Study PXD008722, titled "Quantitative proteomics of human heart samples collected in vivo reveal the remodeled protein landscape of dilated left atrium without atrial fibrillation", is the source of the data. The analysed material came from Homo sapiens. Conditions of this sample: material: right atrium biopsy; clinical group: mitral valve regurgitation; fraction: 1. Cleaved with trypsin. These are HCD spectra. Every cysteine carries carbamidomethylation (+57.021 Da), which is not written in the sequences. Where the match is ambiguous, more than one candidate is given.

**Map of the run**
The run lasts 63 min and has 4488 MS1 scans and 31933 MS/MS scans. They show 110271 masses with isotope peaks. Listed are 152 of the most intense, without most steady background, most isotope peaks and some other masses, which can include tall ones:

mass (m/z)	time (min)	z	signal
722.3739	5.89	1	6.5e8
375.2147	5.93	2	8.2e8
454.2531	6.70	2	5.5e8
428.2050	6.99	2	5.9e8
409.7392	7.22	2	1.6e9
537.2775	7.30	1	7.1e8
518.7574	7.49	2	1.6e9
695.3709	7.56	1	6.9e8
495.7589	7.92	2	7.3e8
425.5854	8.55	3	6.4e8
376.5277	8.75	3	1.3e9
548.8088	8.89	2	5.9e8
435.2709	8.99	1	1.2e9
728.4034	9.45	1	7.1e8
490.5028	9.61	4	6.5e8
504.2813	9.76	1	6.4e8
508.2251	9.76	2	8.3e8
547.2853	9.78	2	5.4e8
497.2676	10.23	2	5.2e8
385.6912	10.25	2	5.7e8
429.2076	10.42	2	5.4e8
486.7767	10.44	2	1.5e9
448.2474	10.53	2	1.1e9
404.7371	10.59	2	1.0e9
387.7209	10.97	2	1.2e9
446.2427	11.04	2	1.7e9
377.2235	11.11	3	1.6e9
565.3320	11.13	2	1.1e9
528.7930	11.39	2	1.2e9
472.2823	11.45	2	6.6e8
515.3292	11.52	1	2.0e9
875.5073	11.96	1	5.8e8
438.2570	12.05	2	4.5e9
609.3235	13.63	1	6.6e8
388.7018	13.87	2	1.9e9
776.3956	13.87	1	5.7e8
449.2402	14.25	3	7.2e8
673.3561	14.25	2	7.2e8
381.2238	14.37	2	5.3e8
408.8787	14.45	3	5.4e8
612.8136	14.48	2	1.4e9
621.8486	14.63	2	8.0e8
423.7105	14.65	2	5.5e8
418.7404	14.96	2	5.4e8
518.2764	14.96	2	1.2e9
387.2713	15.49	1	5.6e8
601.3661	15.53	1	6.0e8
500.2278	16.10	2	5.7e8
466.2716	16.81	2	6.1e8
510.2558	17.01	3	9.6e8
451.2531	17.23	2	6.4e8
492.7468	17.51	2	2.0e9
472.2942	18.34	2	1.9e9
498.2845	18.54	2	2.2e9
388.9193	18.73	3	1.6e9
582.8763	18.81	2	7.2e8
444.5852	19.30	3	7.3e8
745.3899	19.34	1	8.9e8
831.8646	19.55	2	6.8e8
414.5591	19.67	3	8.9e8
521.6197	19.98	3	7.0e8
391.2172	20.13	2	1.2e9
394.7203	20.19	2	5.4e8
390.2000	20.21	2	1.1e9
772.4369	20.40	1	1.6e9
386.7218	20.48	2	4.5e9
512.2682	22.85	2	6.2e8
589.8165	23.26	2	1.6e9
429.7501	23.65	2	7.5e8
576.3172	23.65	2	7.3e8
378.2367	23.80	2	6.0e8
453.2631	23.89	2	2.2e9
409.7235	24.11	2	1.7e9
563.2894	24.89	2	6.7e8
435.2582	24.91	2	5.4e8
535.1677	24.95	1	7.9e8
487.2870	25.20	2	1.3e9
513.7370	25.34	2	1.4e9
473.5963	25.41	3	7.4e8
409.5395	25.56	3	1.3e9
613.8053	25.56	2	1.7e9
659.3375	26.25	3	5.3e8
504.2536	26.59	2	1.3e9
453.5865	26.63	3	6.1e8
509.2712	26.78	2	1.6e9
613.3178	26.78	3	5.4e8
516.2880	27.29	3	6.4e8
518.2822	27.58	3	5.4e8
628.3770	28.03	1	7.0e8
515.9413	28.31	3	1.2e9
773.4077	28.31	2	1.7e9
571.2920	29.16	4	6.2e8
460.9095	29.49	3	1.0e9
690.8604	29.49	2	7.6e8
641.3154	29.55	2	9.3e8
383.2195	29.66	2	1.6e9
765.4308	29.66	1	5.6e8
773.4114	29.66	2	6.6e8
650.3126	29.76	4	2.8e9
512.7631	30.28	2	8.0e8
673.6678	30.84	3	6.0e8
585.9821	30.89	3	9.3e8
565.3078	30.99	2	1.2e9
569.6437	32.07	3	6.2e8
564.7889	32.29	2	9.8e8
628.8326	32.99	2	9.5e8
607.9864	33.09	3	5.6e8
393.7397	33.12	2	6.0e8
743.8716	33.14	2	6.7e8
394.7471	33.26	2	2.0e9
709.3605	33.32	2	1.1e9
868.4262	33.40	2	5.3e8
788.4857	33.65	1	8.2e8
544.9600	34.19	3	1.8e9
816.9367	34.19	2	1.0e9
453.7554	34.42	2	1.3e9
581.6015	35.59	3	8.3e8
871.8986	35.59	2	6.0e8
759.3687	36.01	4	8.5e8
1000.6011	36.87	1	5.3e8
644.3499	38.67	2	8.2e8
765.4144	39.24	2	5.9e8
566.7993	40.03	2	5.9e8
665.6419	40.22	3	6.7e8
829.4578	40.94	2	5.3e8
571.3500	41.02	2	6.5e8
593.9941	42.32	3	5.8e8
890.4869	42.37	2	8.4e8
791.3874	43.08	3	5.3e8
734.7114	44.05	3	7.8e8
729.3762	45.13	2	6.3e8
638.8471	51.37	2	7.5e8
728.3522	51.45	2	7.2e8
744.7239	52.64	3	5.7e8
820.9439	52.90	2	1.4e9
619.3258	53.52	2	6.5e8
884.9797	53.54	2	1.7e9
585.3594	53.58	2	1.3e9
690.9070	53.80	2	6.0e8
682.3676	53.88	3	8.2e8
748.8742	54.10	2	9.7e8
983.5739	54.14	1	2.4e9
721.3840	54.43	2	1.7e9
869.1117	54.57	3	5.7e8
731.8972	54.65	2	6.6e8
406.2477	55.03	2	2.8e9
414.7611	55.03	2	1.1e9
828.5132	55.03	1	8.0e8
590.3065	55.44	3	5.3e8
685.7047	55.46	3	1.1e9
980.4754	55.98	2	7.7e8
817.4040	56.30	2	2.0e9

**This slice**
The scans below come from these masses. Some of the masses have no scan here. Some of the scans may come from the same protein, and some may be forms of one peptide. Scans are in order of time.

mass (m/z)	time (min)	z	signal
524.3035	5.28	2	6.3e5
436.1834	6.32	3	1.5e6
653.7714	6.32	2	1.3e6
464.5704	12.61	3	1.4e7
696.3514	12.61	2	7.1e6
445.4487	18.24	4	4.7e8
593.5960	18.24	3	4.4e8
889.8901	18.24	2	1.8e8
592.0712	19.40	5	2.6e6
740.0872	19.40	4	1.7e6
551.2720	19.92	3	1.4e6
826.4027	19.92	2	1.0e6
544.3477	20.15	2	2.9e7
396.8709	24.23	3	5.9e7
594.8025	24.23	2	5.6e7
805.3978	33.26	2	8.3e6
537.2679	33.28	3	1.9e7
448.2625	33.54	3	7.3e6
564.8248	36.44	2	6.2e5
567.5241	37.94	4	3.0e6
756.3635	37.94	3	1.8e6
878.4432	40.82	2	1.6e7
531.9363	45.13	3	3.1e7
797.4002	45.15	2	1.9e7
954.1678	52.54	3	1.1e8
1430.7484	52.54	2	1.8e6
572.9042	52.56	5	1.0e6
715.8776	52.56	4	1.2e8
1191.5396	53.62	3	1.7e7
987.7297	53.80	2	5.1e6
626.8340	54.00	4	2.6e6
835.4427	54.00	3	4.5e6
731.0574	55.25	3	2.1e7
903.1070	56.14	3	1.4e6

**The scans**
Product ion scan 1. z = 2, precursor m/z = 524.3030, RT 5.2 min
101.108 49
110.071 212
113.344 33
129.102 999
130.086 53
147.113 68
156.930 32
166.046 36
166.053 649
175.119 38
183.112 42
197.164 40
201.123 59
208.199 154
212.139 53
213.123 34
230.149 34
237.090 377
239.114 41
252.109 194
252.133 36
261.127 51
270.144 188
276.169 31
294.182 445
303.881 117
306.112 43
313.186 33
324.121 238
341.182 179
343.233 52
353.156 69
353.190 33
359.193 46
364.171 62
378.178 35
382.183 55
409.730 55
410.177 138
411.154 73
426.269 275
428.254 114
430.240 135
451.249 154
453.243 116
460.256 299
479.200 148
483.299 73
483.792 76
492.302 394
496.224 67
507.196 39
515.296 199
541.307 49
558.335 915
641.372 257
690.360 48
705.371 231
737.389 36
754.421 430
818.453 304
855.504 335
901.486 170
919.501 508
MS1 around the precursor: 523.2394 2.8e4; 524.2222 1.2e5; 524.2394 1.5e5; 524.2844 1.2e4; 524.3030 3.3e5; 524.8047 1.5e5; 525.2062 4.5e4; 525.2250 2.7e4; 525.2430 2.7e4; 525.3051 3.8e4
Leading candidate: KTIM[+15.9949]PGTRK
Probability correct: 99%
Runners-up: none found
Fragment matches:
  101.11 a1
  129.10 y1-H2O
  130.09 y1-NH3
  147.11 y1
  212.14 b2-H2O
  213.12 b2-NH3
  230.15 b2
  343.23 b3
  353.19 y6(2+)
  409.73 y7(2+)
  426.27 b4-CH4SO
  428.25 y8-CH4SO(2+)
  451.25 b8(2+)
  460.26 y8(2+)
  492.30 parent-CH4SO(2+)
  515.30 parent-H2O(2+)
  541.31 y5-NH3
  558.34 y5
  641.37 y6-CH4SO
  705.37 y6
  818.45 y7
  855.50 y8-CH4SO
  901.49 b8
  919.50 y8

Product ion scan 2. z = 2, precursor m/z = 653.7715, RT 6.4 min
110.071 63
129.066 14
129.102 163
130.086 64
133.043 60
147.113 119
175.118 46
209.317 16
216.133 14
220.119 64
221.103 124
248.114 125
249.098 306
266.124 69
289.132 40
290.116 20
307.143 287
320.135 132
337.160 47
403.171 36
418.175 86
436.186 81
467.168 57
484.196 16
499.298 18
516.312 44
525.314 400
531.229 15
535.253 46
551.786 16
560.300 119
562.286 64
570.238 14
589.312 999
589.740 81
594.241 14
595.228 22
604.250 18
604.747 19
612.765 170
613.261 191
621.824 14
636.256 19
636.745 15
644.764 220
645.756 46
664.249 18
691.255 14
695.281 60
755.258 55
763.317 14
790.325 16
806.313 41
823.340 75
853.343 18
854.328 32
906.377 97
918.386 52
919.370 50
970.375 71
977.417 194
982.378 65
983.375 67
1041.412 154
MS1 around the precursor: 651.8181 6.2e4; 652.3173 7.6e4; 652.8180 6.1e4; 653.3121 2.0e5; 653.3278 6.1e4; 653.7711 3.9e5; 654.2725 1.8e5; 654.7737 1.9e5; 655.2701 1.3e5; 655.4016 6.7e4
Leading candidate: QHAM[+15.9949]QCVQ[+0.9840]CK
Probability correct: 99%
Runners-up: none found
Fragment matches:
  110.07 immonium H
  129.10 y1-H2O
  130.09 y1-NH3
  133.04 immonium C(cam)
  147.11 y1
  248.11 b2-H2O
  249.10 b2-NH3
  266.12 b2
  289.13 y2-H2O
  290.12 y2-NH3
  307.14 y2
  320.14 b3-NH3
  337.16 b3
  418.18 y3-H2O
  436.19 y3
  467.17 b4-NH3
  484.20 b4
  535.25 y4
  589.74 y9(2+)
  594.24 b5-H2O
  595.23 b5-NH3
  644.76 parent-H2O(2+)
  695.28 y5
  755.26 b6-NH3
  806.31 y6-NH3
  823.34 y6
  853.34 b7-H2O
  854.33 b7-NH3
  906.38 y7-CH4SO
  970.38 y7
  977.42 y8-CH4SO
  982.38 b8-H2O
  983.38 b8-NH3
  1041.41 y8

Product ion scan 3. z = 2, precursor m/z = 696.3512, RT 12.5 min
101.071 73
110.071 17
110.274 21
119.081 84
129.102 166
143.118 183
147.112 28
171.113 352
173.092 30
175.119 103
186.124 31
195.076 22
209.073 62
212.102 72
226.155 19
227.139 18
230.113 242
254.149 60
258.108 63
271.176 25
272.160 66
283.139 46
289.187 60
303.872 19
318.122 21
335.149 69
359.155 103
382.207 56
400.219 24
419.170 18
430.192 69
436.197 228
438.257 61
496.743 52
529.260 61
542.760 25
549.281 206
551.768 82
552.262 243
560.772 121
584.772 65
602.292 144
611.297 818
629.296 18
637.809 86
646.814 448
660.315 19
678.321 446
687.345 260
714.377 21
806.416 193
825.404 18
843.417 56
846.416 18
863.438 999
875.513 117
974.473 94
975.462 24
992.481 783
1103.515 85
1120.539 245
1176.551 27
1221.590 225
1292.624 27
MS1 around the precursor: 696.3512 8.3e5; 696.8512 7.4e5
Leading candidate: VATQEGKEITCR
Probability correct: 99%
Runners-up: none found
Fragment matches:
  101.07 immonium Q
  143.12 a2
  171.11 b2
  173.09 int AT
  175.12 y1
  186.12 int GK
  212.10 int TQ-H2O
  230.11 int TQ
  254.15 b3-H2O
  258.11 int QE
  272.16 b3
  318.12 y2-NH3
  335.15 y2
  359.16 int TQE
  382.21 b4-H2O
  400.22 b4
  419.17 y3-NH3
  430.19 int ATQE
  436.20 y3
  496.74 y8(2+)
  529.26 b5
  549.28 y4
  551.77 y9-H2O(2+)
  552.26 y9-NH3(2+)
  560.77 y9(2+)
  602.29 y10-H2O(2+)
  611.30 y10(2+)
  637.81 y11-H2O(2+)
  646.81 y11(2+)
  660.32 y5-H2O
  678.32 y5
  687.35 parent-H2O(2+)
  714.38 b7
  806.42 y6
  825.40 b8-H2O
  843.42 b8
  846.42 y7-NH3
  863.44 y7
  974.47 y8-H2O
  975.46 y8-NH3
  992.48 y8
  1103.52 y9-NH3
  1120.54 y9
  1221.59 y10
  1292.62 y11

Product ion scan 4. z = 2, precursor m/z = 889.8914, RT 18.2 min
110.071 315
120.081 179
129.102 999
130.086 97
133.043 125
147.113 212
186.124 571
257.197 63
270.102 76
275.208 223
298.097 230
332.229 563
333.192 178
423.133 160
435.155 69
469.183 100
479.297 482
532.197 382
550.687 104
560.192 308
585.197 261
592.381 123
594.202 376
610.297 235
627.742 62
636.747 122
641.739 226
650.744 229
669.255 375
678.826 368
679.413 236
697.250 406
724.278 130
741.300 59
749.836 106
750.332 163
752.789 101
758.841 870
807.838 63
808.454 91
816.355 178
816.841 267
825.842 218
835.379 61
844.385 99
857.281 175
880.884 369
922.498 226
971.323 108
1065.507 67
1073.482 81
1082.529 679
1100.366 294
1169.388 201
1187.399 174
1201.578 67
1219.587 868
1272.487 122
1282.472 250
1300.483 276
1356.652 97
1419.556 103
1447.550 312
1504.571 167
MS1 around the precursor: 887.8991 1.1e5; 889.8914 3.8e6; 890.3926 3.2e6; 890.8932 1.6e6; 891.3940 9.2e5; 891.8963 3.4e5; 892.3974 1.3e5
Leading candidate: FDCHHCNESLFGKK
Probability correct: 99%
Runners-up: none found
Fragment matches:
  110.07 immonium H
  120.08 immonium F
  129.10 y1-H2O
  130.09 y1-NH3
  133.04 immonium C(cam)
  147.11 y1
  186.12 int GK
  257.20 y2-H2O
  270.10 int CH-CO
  275.21 y2
  298.10 int CH
  332.23 y3
  333.19 int FGK
  423.13 b3
  435.16 int CHH
  479.30 y4
  532.20 a4
  550.69 b8(2+)
  560.19 b4
  585.20 b9-H2O(2+)
  592.38 y5
  594.20 b9(2+)
  610.30 y10(2+)
  641.74 b10-H2O(2+)
  650.74 b10(2+)
  669.26 a5
  678.83 y11(2+)
  679.41 y6
  697.25 b5
  724.28 b11(2+)
  749.84 y12-H2O(2+)
  750.33 y12-NH3(2+)
  752.79 b12(2+)
  758.84 y12(2+)
  807.84 b13-H2O(2+)
  808.45 y7
  816.36 y13(2+)
  816.84 b13(2+)
  857.28 b6
  880.88 parent-H2O(2+)
  922.50 y8
  971.32 b7
  1065.51 y9-NH3
  1082.53 y9
  1100.37 b8
  1169.39 b9-H2O
  1187.40 b9
  1201.58 y10-H2O
  1219.59 y10
  1272.49 a10
  1282.47 b10-H2O
  1300.48 b10
  1356.65 y11
  1419.56 a11
  1447.55 b11
  1504.57 b12

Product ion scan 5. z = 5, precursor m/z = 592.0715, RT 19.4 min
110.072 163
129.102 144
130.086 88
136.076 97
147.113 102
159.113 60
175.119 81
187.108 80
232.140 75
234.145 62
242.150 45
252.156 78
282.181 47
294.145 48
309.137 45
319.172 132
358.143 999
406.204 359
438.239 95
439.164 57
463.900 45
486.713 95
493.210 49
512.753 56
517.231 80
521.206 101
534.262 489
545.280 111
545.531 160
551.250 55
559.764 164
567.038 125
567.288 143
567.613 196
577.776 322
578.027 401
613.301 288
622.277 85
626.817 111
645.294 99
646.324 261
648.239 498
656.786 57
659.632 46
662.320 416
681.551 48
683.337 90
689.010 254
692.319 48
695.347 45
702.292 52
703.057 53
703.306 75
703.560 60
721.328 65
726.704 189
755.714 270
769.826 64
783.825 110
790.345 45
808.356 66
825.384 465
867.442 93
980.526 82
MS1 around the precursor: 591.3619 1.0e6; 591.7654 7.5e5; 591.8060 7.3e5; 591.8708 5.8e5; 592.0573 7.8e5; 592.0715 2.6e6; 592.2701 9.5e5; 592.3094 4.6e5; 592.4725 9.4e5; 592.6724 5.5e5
Leading candidate: RCTDDVRPQDCYHGAGEQYRGTVSK picked at isotope +1
Probability correct: 90%
Runners-up: none found
Fragment matches:
  110.07 immonium H
  129.10 y1-H2O
  130.09 y1-NH3
  136.08 immonium Y
  147.11 y1
  234.15 y2
  463.90 y13(3+)
  622.28 b10(2+)
  626.82 y12(2+)
  648.24 b5
  695.35 y13(2+)
  702.29 b11(2+)
  783.83 b12(2+)

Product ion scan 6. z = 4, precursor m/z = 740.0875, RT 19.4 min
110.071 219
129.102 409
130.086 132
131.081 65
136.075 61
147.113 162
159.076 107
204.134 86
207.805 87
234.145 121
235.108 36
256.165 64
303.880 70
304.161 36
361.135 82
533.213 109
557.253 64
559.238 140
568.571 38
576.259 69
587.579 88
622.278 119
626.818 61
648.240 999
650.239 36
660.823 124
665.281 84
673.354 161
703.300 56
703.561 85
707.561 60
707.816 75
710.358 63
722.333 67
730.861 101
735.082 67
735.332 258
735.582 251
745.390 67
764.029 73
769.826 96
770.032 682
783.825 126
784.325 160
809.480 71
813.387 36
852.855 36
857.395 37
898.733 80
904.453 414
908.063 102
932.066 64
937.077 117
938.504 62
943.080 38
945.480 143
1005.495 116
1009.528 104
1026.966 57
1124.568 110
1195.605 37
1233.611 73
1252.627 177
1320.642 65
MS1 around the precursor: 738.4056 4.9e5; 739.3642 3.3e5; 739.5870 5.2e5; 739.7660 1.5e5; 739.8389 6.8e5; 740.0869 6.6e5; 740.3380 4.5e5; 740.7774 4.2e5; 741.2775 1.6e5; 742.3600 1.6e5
Leading candidate: RCTDDVRPQDCYHGAGEQYRGTVSK picked at isotope +2
Probability correct: 90%
Runners-up: none found
Fragment matches:
  110.07 immonium H
  129.10 y1-H2O
  130.09 y1-NH3
  131.08 int GT-CO
  136.08 immonium Y
  147.11 y1
  159.08 int GT
  234.15 y2
  533.21 b4
  568.57 b13(3+)
  587.58 b14(3+)
  622.28 b10(2+)
  626.82 y12(2+)
  648.24 b5
  735.08 parent-H2O(4+)
  735.33 parent-NH3(4+)
  735.58 parent-NH3(4+) iso1
  770.03 y20(3+)
  783.83 b12(2+)
  784.33 b12(2+) iso1
  908.06 b23(3+)
  937.08 b24(3+)
  938.50 y8
  1026.97 y18(2+)
  1124.57 y10
  1195.61 y11
  1252.63 y12

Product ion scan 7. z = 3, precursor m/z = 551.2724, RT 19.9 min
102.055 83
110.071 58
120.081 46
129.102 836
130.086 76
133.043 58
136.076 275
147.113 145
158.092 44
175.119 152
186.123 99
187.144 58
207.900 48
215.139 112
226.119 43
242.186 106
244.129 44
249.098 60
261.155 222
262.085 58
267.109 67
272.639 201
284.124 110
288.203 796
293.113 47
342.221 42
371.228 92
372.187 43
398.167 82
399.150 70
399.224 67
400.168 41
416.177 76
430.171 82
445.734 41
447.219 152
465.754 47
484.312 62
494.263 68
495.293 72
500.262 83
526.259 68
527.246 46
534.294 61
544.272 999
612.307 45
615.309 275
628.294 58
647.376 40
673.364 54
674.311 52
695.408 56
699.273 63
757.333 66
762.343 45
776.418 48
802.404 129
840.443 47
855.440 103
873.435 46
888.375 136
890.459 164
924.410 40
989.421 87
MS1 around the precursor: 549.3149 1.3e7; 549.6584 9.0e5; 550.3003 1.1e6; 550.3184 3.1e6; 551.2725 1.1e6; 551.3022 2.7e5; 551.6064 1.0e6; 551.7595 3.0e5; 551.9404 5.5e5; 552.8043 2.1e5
Leading candidate: LKEIYENM[+15.9949]APGENK
Probability correct: 99%
Runners-up: none found
Fragment matches:
  102.06 immonium E
  129.10 y1-H2O
  130.09 y1-NH3
  136.08 immonium Y
  147.11 y1
  226.12 int APG
  242.19 b2
  244.13 y2-NH3
  261.16 y2
  262.09 int NM[+15.9949]
  272.64 y5(2+)
  284.12 int PGE
  293.11 int YE
  371.23 b3
  372.19 y3-H2O
  398.17 int PGEN
  445.73 b7(2+)
  447.22 y4
  484.31 b4
  526.26 y5-H2O
  527.25 y5-NH3
  534.29 int KEIY
  544.27 y5
  615.31 y6
  647.38 b5
  762.34 y7
  776.42 b6
  873.44 b7-NH3
  890.46 b7

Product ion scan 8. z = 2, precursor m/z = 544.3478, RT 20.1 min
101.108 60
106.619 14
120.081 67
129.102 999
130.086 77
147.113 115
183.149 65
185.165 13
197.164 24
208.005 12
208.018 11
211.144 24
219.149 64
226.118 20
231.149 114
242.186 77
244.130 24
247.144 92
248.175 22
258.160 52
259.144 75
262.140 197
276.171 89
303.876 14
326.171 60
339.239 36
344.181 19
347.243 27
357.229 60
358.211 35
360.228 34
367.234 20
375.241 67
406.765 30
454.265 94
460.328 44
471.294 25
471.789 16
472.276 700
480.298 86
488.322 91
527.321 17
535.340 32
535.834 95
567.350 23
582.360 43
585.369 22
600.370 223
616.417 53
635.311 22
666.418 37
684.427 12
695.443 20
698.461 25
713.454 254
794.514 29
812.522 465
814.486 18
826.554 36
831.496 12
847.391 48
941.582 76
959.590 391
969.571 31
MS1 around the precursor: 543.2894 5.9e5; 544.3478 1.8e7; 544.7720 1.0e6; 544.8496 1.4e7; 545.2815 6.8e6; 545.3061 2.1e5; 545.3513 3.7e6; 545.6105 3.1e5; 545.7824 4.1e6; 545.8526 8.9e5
Leading candidate: KFVIKPIDK
Probability correct: 99%
Runners-up: none found
Fragment matches:
  101.11 a1
  120.08 immonium F
  129.10 y1-H2O
  130.09 y1-NH3
  147.11 y1
  183.15 int PI-CO
  211.14 int PI
  219.15 int FV-CO
  242.19 int IK
  244.13 y2-H2O
  247.14 int FV
  248.18 a2
  258.16 b2-H2O
  259.14 b2-NH3
  262.14 y2
  276.17 b2
  326.17 int PID
  339.24 int IKP
  347.24 a3
  357.23 y6(2+)
  358.21 b3-NH3
  360.23 int FVI
  375.24 b3
  406.77 y7(2+)
  454.27 y4-H2O
  460.33 a4
  471.29 b8(2+)
  471.79 y8-NH3(2+)
  472.28 y4
  480.30 y8(2+)
  488.32 b4
  535.34 parent-H2O(2+)
  535.83 parent-NH3(2+)
  582.36 y5-H2O
  600.37 y5
  616.42 b5
  695.44 y6-H2O
  713.45 y6
  794.51 y7-H2O
  812.52 y7
  826.55 b7
  941.58 b8
  959.59 y8

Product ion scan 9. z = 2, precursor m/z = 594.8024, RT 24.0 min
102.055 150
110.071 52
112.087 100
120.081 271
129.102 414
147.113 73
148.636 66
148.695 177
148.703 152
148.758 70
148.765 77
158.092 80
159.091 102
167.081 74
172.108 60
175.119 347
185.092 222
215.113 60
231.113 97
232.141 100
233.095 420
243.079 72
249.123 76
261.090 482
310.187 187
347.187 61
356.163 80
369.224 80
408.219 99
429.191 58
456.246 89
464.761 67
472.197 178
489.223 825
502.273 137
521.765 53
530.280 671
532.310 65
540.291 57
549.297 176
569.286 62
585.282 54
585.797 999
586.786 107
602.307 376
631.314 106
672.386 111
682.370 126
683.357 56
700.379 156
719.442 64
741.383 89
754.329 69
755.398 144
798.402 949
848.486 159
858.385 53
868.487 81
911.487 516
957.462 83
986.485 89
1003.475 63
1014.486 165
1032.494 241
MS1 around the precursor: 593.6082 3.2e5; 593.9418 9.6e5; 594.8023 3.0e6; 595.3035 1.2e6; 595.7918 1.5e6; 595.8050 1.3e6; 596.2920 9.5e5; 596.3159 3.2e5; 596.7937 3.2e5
Leading candidate: EMIGRIPCGR
Probability correct: 99%
Runners-up: none found
Fragment matches:
  102.06 a1
  112.09 immonium R-NH3
  158.09 y1-NH3
  175.12 y1
  215.11 y2-NH3
  232.14 y2
  233.10 a2
  243.08 b2-H2O
  261.09 b2
  356.16 b3-H2O
  408.22 y7(2+)
  456.25 y8-NH3(2+)
  464.76 y8(2+)
  472.20 y4-NH3
  489.22 y4
  521.77 y9-NH3(2+)
  530.28 y9(2+)
  569.29 b5-H2O
  585.28 y5-NH3
  585.80 parent-H2O(2+)
  602.31 y5
  672.39 a6
  682.37 b6-H2O
  683.36 b6-NH3
  700.38 b6
  741.38 y6-NH3
  798.40 y7-NH3
  911.49 y8-NH3
  957.46 b8
  986.49 a9
  1014.49 b9

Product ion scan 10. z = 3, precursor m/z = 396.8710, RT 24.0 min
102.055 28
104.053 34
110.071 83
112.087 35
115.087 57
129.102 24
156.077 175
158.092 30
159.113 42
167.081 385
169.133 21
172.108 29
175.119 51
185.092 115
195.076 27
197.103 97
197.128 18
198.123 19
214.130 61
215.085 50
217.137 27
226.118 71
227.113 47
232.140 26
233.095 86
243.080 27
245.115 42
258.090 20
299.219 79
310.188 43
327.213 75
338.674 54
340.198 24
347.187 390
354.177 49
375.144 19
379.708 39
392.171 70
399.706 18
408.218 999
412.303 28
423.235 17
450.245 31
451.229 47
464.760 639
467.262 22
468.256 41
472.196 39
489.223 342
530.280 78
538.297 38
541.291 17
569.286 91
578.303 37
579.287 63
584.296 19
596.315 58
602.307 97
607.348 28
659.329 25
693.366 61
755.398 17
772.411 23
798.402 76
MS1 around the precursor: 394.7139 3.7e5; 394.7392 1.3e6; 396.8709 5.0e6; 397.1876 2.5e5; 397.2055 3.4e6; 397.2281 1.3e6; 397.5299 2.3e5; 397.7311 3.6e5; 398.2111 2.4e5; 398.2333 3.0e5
Same neutral mass as scan 9, at another charge and at about the same time. The peaks in common include that scan's y1, y2, y4, y5, y7(2+), y8(2+) and y9(2+).
Leading candidate: EMIGRIPCGR
Probability correct: 99%
Runners-up: none found
Fragment matches:
  102.06 a1
  104.05 immonium M
  112.09 immonium R-NH3
  158.09 y1-NH3
  175.12 y1
  214.13 y2-H2O
  232.14 y2
  233.10 a2
  243.08 b2-H2O
  245.12 y4(2+)
  258.09 int PC
  327.21 int IGR
  375.14 y3-NH3
  379.71 y6(2+)
  392.17 y3
  399.71 y7-NH3(2+)
  408.22 y7(2+)
  464.76 y8(2+)
  472.20 y4-NH3
  489.22 y4
  530.28 y9(2+)
  569.29 b5-H2O
  602.31 y5
  798.40 y7-NH3

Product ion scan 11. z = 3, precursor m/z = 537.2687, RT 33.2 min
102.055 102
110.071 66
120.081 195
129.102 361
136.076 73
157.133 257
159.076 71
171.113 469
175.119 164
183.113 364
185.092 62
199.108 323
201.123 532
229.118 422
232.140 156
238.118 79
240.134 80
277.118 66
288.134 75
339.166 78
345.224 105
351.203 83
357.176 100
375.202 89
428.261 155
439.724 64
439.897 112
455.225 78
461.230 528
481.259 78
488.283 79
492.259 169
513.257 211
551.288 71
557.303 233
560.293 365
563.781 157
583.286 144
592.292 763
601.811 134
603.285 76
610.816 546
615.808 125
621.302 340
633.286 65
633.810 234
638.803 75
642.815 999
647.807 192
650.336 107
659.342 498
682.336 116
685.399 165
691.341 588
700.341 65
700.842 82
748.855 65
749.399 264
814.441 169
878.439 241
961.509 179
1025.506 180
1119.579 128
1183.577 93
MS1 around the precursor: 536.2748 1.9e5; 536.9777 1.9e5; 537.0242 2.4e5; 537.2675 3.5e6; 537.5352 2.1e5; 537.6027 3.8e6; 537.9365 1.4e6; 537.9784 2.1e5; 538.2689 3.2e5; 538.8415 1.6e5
Leading candidate: LDPTGTFEKEM[+15.9949]IGR
Probability correct: 99%
Runners-up: none found
Fragment matches:
  102.06 immonium E
  120.08 immonium F
  159.08 int TG
  171.11 int IG
  175.12 y1
  199.11 int PT
  201.12 a2
  229.12 b2
  232.14 y2
  238.12 y4-NH3(2+)
  277.12 int FE
  345.22 y3
  357.18 int PTGT
  375.20 y6(2+)
  428.26 y4-CH4SO
  439.72 y7(2+)
  461.23 y12(3+)
  481.26 y8-CH4SO(2+)
  492.26 y4
  513.26 y8(2+)
  557.30 y5-CH4SO
  560.29 y10-CH4SO(2+)
  563.78 y9(2+)
  583.29 y10-H2O(2+)
  592.29 y10(2+)
  610.82 y11-CH4SO(2+)
  621.30 y5
  633.29 b11(2+)
  633.81 y11-H2O(2+)
  642.82 y11(2+)
  659.34 y12-CH4SO(2+)
  682.34 y12-H2O(2+)
  685.40 y6-CH4SO
  691.34 y12(2+)
  748.86 y13(2+)
  749.40 y6
  814.44 y7-CH4SO
  878.44 y7
  961.51 y8-CH4SO
  1025.51 y8
  1119.58 y10-CH4SO
  1183.58 y10

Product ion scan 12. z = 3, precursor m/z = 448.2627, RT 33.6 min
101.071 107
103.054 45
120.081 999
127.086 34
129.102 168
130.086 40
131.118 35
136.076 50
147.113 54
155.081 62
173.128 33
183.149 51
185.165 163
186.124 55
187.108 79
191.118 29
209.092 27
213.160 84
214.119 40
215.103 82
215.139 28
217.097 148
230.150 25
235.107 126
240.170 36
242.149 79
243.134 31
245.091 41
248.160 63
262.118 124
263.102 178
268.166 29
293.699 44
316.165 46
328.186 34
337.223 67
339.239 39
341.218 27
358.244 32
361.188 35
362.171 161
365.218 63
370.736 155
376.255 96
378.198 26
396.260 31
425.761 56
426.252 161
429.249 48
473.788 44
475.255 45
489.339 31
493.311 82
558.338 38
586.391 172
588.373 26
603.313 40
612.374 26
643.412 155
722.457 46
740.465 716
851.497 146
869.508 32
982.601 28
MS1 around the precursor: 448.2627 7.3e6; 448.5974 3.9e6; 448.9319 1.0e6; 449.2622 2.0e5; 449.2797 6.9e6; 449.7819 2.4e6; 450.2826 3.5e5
Leading candidate: FN[+0.9840]VIQPGPIKTK
Probability correct: 45%
Runners-up: FNVIQ[+0.9840]PGPIKTK (45%)
Fragment matches (first sequence):
  101.07 immonium Q
  120.08 immonium F
  127.09 int PG-CO
  129.10 y1-H2O
  130.09 y1-NH3
  147.11 y1
  155.08 int PG
  185.17 int VI-CO
  187.11 int N[+0.9840]V-CO
  213.16 int VI
  215.10 int N[+0.9840]V
  230.15 y2-H2O
  235.11 a2
  242.15 int IQ
  245.09 b2-H2O
  248.16 y2
  263.10 b2
  268.17 int GPI
  293.70 y5(2+)
  328.19 int N[+0.9840]VI
  339.24 int PIK
  341.22 int VIQ
  358.24 y3-H2O
  362.17 b3
  365.22 int PGPI
  370.74 y7(2+)
  376.26 y3
  396.26 int GPIK
  425.76 y8-H2O(2+)
  426.25 y8-NH3(2+)
  475.26 b4
  489.34 y4
  493.31 int PGPIK
  586.39 y5
  603.31 b5
  643.41 y6
  722.46 y7-H2O
  740.47 y7
  851.50 y8-NH3

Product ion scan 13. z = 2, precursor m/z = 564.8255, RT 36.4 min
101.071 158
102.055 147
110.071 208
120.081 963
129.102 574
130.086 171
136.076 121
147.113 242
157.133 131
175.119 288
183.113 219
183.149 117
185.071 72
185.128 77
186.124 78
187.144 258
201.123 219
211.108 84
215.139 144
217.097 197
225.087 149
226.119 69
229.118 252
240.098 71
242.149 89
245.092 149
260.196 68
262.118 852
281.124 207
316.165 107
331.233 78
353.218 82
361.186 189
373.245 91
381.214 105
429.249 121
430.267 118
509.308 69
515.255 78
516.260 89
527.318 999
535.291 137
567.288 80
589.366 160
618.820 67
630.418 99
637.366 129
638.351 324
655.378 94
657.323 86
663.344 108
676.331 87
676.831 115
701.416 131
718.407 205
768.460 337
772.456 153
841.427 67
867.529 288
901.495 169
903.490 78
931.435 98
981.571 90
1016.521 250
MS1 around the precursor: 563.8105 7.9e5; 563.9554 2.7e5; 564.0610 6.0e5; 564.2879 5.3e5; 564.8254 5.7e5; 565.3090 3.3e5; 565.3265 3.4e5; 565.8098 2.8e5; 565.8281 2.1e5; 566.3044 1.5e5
Leading candidate: FNVIQPGP[+15.9949]IK
Probability correct: 85%
Runners-up: FNVIQP[+15.9949]GPIK (5%)
Fragment matches (first sequence):
  101.07 immonium Q
  120.08 immonium F
  129.10 y1-H2O
  130.09 y1-NH3
  147.11 y1
  226.12 int QP
  242.15 int IQ
  245.09 b2-NH3
  260.20 y2
  262.12 b2
  361.19 b3
  373.25 y3
  381.21 int PGP[+15.9949]I
  430.27 y4
  527.32 y5
  638.35 y6-NH3
  655.38 y6
  768.46 y7
  867.53 y8
  981.57 y9

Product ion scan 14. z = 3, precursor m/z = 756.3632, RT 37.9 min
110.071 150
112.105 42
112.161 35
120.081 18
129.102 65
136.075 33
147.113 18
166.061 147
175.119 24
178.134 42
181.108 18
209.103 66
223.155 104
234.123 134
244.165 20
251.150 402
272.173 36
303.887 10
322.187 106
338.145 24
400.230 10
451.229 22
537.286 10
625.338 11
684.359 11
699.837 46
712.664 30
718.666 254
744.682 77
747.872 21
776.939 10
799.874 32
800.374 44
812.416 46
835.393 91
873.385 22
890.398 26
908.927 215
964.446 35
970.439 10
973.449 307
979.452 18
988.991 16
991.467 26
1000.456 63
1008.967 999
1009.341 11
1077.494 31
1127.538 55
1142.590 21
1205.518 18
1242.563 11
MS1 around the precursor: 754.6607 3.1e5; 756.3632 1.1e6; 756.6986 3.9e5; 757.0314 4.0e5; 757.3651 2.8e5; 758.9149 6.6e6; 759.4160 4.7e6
Leading candidate: LHAEFAAERDWEQFHQPR
Probability correct: 99%
Runners-up: none found
Fragment matches:
  110.07 immonium H
  120.08 immonium F
  175.12 y1
  181.11 int HA-CO
  209.10 int HA
  223.16 a2
  251.15 b2
  272.17 y2
  322.19 b3
  338.15 int HAE
  400.23 y3
  451.23 b4
  537.29 y4
  684.36 y5
  699.84 y10(2+)
  718.67 y17(3+)
  799.87 y12(2+)
  800.37 y12(2+) iso1
  812.42 y6
  835.39 y13(2+)
  908.93 y14(2+)
  964.45 y15-H2O(2+)
  973.45 y15(2+)
  1000.46 y16-NH3(2+)
  1008.97 y16(2+)
  1077.49 y17(2+)
  1127.54 y8
  1242.56 y9

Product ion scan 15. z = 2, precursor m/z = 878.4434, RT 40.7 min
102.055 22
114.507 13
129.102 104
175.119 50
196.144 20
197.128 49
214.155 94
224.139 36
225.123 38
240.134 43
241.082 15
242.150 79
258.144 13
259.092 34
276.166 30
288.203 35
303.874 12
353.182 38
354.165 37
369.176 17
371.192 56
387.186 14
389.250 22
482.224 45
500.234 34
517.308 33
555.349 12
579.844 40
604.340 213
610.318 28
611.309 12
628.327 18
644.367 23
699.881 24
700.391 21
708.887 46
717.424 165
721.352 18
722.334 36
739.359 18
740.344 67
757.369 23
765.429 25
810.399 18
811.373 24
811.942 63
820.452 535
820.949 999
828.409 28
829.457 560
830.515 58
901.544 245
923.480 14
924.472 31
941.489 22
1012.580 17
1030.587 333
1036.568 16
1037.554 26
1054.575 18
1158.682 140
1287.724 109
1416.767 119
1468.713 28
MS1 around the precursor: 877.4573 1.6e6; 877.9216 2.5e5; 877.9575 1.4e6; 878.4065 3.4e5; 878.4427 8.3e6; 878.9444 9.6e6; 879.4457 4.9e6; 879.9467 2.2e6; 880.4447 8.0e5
Leading candidate: unknown

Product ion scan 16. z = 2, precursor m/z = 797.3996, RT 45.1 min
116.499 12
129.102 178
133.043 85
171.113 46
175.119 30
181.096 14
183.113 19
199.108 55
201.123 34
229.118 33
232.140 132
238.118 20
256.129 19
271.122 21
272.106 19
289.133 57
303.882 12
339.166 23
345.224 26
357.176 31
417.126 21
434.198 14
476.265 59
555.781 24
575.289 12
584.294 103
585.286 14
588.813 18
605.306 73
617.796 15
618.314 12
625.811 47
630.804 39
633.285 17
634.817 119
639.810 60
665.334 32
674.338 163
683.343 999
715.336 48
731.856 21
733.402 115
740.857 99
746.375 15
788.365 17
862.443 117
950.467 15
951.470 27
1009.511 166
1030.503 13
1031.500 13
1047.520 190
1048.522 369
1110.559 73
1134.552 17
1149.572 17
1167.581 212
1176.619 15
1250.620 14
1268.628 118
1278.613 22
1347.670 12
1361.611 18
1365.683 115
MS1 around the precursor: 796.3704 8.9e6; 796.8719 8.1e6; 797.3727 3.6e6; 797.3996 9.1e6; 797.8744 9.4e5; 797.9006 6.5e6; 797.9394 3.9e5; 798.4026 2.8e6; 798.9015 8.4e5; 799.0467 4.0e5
Relative to scan 11, this peptide measures about 16.00 Da lighter. Shared peaks include that scan's b2, y1, y2 and y3. Moved by the same mass: scan 11's y4 to 476.27, y5 to 605.31, y6 to 733.40, y7 to 862.44, y8 to 1009.51.
Leading candidate: LDPTGTFEKEMIGR
Probability correct: 99%
Runners-up: none found
Fragment matches:
  171.11 int IG
  175.12 y1
  181.10 int PT-H2O
  199.11 int PT
  201.12 a2
  229.12 b2
  232.14 y2
  238.12 int PTG-H2O
  256.13 int PTG
  345.22 y3
  357.18 int PTGT
  476.27 y4
  555.78 y9(2+)
  575.29 y10-H2O(2+)
  584.29 y10(2+)
  585.29 b6
  605.31 y5
  625.81 y11-H2O(2+)
  633.29 int PTGTFE
  634.82 y11(2+)
  674.34 y12-H2O(2+)
  683.34 y12(2+)
  731.86 y13-H2O(2+)
  733.40 y6
  740.86 y13(2+)
  862.44 y7
  1009.51 y8
  1110.56 y9
  1149.57 y10-H2O
  1167.58 y10
  1250.62 y11-H2O
  1268.63 y11
  1347.67 y12-H2O
  1365.68 y12

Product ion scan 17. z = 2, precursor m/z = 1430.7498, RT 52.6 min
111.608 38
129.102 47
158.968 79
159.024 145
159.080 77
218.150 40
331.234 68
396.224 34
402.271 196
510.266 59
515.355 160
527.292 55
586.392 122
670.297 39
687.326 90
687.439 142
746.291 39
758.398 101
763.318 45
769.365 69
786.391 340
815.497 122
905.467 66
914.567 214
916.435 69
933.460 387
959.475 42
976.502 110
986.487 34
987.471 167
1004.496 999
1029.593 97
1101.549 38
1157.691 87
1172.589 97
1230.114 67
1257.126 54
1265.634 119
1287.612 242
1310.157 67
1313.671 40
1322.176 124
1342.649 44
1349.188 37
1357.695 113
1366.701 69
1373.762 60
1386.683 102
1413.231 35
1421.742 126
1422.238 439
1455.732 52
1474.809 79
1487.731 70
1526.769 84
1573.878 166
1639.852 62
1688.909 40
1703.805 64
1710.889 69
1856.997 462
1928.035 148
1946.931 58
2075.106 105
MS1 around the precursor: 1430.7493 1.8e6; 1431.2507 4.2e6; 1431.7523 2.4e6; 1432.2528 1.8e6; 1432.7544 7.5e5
Leading candidate: KLGNNCVFAPADVTSEKDVQTALALAK
Probability correct: 99%
Runners-up: none found
Fragment matches:
  129.10 y1-H2O
  218.15 y2
  331.23 y3
  396.22 b4-NH3
  402.27 y4
  510.27 b5-NH3
  515.36 y5
  527.29 b5
  586.39 y6
  670.30 b6-NH3
  687.33 b6
  687.44 y7
  758.40 a7
  769.37 b7-NH3
  786.39 b7
  815.50 y8
  905.47 a8
  914.57 y9
  916.44 b8-NH3
  933.46 b8
  976.50 a9
  986.49 b9-H2O
  987.47 b9-NH3
  1004.50 b9
  1029.59 y10
  1101.55 b10
  1157.69 y11
  1172.59 b11
  1230.11 b23(2+)
  1257.13 b24-NH3(2+)
  1265.63 b24(2+)
  1287.61 b12
  1310.16 y25(2+)
  1313.67 b25-NH3(2+)
  1322.18 b25(2+)
  1349.19 b26-NH3(2+)
  1357.70 b26(2+)
  1366.70 y26(2+)
  1373.76 y13
  1386.68 b13
  1421.74 parent-H2O(2+)
  1422.24 parent-NH3(2+)
  1474.81 y14
  1487.73 b14
  1573.88 y15
  1688.91 y16
  1703.81 b16
  1857.00 y18
  1928.04 y19
  1946.93 b18
  2075.11 y20

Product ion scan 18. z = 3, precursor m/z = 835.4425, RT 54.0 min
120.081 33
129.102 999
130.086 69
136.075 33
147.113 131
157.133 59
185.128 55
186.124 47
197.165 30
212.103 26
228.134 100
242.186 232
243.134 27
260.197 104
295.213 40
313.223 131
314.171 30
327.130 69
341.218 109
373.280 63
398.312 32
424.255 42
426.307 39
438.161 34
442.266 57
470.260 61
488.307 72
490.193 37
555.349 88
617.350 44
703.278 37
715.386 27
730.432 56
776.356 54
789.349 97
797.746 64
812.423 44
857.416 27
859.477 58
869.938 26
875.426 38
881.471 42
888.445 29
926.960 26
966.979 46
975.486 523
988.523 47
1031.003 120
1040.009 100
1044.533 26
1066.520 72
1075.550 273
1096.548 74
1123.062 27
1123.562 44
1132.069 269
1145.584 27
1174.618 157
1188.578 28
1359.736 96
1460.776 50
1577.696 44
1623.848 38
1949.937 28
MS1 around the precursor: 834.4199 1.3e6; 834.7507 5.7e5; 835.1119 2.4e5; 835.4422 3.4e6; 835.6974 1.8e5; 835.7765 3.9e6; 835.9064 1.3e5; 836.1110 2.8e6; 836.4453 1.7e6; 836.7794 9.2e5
Leading candidate: LKAIEPNDYTGKVSEEIEDIIK
Probability correct: 99%
Runners-up: none found
Fragment matches:
  129.10 y1-H2O
  130.09 y1-NH3
  136.08 immonium Y
  147.11 y1
  157.13 int AI-CO
  185.13 int AI
  186.12 int GK
  212.10 int PN
  242.19 b2
  243.13 int IE
  260.20 y2
  295.21 b3-H2O
  313.22 b3
  314.17 int AIE
  327.13 int PND
  373.28 y3
  398.31 a4
  426.31 b4
  442.27 int KAIE
  488.31 y4
  490.19 int PNDY
  555.35 b5
  617.35 y5
  715.39 b13(2+)
  730.43 y6
  797.75 y21(3+)
  812.42 y14(2+)
  859.48 y7
  869.94 y15(2+)
  881.47 b8
  926.96 y16(2+)
  966.98 y17-NH3(2+)
  975.49 y17(2+)
  988.52 y8
  1031.00 y18-H2O(2+)
  1040.01 y18(2+)
  1044.53 b9
  1066.52 b19(2+)
  1075.55 y9
  1096.55 y19(2+)
  1123.06 b20(2+)
  1123.56 y20-NH3(2+)
  1132.07 y20(2+)
  1145.58 b10
  1174.62 y10
  1359.74 y12
  1460.78 y13
  1623.85 y14

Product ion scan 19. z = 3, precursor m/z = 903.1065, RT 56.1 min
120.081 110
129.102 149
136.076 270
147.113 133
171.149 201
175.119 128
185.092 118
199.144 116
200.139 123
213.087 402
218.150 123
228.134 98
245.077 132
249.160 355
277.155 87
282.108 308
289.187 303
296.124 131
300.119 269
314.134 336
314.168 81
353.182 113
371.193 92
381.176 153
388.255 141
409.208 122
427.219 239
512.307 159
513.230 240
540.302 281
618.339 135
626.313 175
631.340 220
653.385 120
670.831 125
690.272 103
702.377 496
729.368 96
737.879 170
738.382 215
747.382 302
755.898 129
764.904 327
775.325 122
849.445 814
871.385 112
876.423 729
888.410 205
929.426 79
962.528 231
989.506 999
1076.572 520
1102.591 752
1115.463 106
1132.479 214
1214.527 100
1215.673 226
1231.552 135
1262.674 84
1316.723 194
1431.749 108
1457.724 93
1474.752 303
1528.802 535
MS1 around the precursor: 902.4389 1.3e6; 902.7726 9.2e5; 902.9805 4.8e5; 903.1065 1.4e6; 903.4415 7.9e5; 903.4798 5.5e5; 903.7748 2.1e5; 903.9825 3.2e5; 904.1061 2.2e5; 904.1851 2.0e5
Leading candidate: VVDESMNLEDVPDSVNLFANEVAAK picked at isotope +2
Probability correct: 99%
Runners-up: none found
Fragment matches:
  120.08 immonium F
  129.10 y1-H2O
  147.11 y1
  171.15 a2
  199.14 b2
  200.14 y2-H2O
  218.15 y2
  282.11 int PDS-H2O
  289.19 y3
  300.12 int PDS
  314.17 b3
  371.19 int EVAA
  388.26 y4
  513.23 int PDSVN
  626.31 int PDSVNL
  631.34 y6
  702.38 y7
  729.37 y14-NH3(2+)
  737.88 y14(2+)
  738.38 y14(2+) iso1
  775.33 b7
  849.45 y8
  871.39 b8-NH3
  888.41 b8
  962.53 y9
  1076.57 y10
  1115.46 b10-NH3
  1132.48 b10
  1214.53 b11-NH3
  1231.55 b11
  1262.67 y12
  1457.72 y14-NH3
  1474.75 y14

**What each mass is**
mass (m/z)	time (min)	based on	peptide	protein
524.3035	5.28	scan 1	KTIM[+15.9949]PGTRK	FHL2
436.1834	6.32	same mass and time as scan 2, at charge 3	QHAM[+15.9949]QCVQ[+0.9840]CK	FHL2
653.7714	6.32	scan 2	QHAM[+15.9949]QCVQ[+0.9840]CK	FHL2
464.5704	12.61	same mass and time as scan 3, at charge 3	VATQEGKEITCR	GGCT
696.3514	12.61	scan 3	VATQEGKEITCR	GGCT
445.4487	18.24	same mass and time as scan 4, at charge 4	FDCHHCNESLFGKK	FHL2
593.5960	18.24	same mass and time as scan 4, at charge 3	FDCHHCNESLFGKK	FHL2
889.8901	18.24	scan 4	FDCHHCNESLFGKK	FHL2
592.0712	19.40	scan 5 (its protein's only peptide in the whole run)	RCTDDVRPQDCYHGAGEQYRGTVSK picked at isotope +1	MST1 (or a close relative) (rests on one peptide)
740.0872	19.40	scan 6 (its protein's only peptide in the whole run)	RCTDDVRPQDCYHGAGEQYRGTVSK picked at isotope +2	MST1 (or a close relative) (rests on one peptide)
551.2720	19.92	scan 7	LKEIYENM[+15.9949]APGENK	PSMD2
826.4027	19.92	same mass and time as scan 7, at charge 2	LKEIYENM[+15.9949]APGENK	PSMD2
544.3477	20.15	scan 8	KFVIKPIDK	EZR (or a close relative)
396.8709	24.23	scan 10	EMIGRIPCGR	DECR1
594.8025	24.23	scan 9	EMIGRIPCGR	DECR1
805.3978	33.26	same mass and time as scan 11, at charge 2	LDPTGTFEKEM[+15.9949]IGR	DECR1
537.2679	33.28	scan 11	LDPTGTFEKEM[+15.9949]IGR	DECR1
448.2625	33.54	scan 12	FN[+0.9840]VIQPGPIKTK (site uncertain)	DECR1
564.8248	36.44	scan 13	FNVIQPGP[+15.9949]IK (site uncertain)	DECR1
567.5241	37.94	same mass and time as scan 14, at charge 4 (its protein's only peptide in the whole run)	LHAEFAAERDWEQFHQPR	DCTPP1 (rests on one peptide)
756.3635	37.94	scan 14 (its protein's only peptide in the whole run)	LHAEFAAERDWEQFHQPR	DCTPP1 (rests on one peptide)
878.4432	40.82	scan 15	unknown	-
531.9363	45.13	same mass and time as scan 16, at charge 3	LDPTGTFEKEMIGR	DECR1
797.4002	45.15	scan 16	LDPTGTFEKEMIGR	DECR1
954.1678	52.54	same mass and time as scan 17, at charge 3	KLGNNCVFAPADVTSEKDVQTALALAK	HSD17B10
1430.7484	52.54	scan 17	KLGNNCVFAPADVTSEKDVQTALALAK	HSD17B10
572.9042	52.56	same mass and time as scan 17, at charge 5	KLGNNCVFAPADVTSEKDVQTALALAK	HSD17B10
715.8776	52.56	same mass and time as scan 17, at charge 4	KLGNNCVFAPADVTSEKDVQTALALAK	HSD17B10
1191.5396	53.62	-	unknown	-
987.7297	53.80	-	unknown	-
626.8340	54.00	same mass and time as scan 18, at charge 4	LKAIEPNDYTGKVSEEIEDIIK	GGCT
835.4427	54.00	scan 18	LKAIEPNDYTGKVSEEIEDIIK	GGCT
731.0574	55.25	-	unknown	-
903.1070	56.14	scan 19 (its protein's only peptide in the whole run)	VVDESMNLEDVPDSVNLFANEVAAK picked at isotope +2	SPHKAP (rests on one peptide)

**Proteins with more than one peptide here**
- Scans 1, 2 and 4: 3 peptides of Four and a half LIM domains protein 2 (FHL2, Q14192). These scans cover residues 5-18, 106-114 and 157-166 of its 279 residues.
- Scans 3 and 18: 2 peptides of Gamma-glutamylcyclotransferase (GGCT, O75223). These scans cover residues 112-123 and 160-181 of its 188 residues.
- Scans 9, 10, 11, 12, 13 and 16: 4 peptides of 2,4-dienoyl-CoA reductase [(3E)-enoyl-CoA-producing], mitochondrial (DECR1, Q16698). These scans cover residues 235-246 and 252-270 of its 335 residues.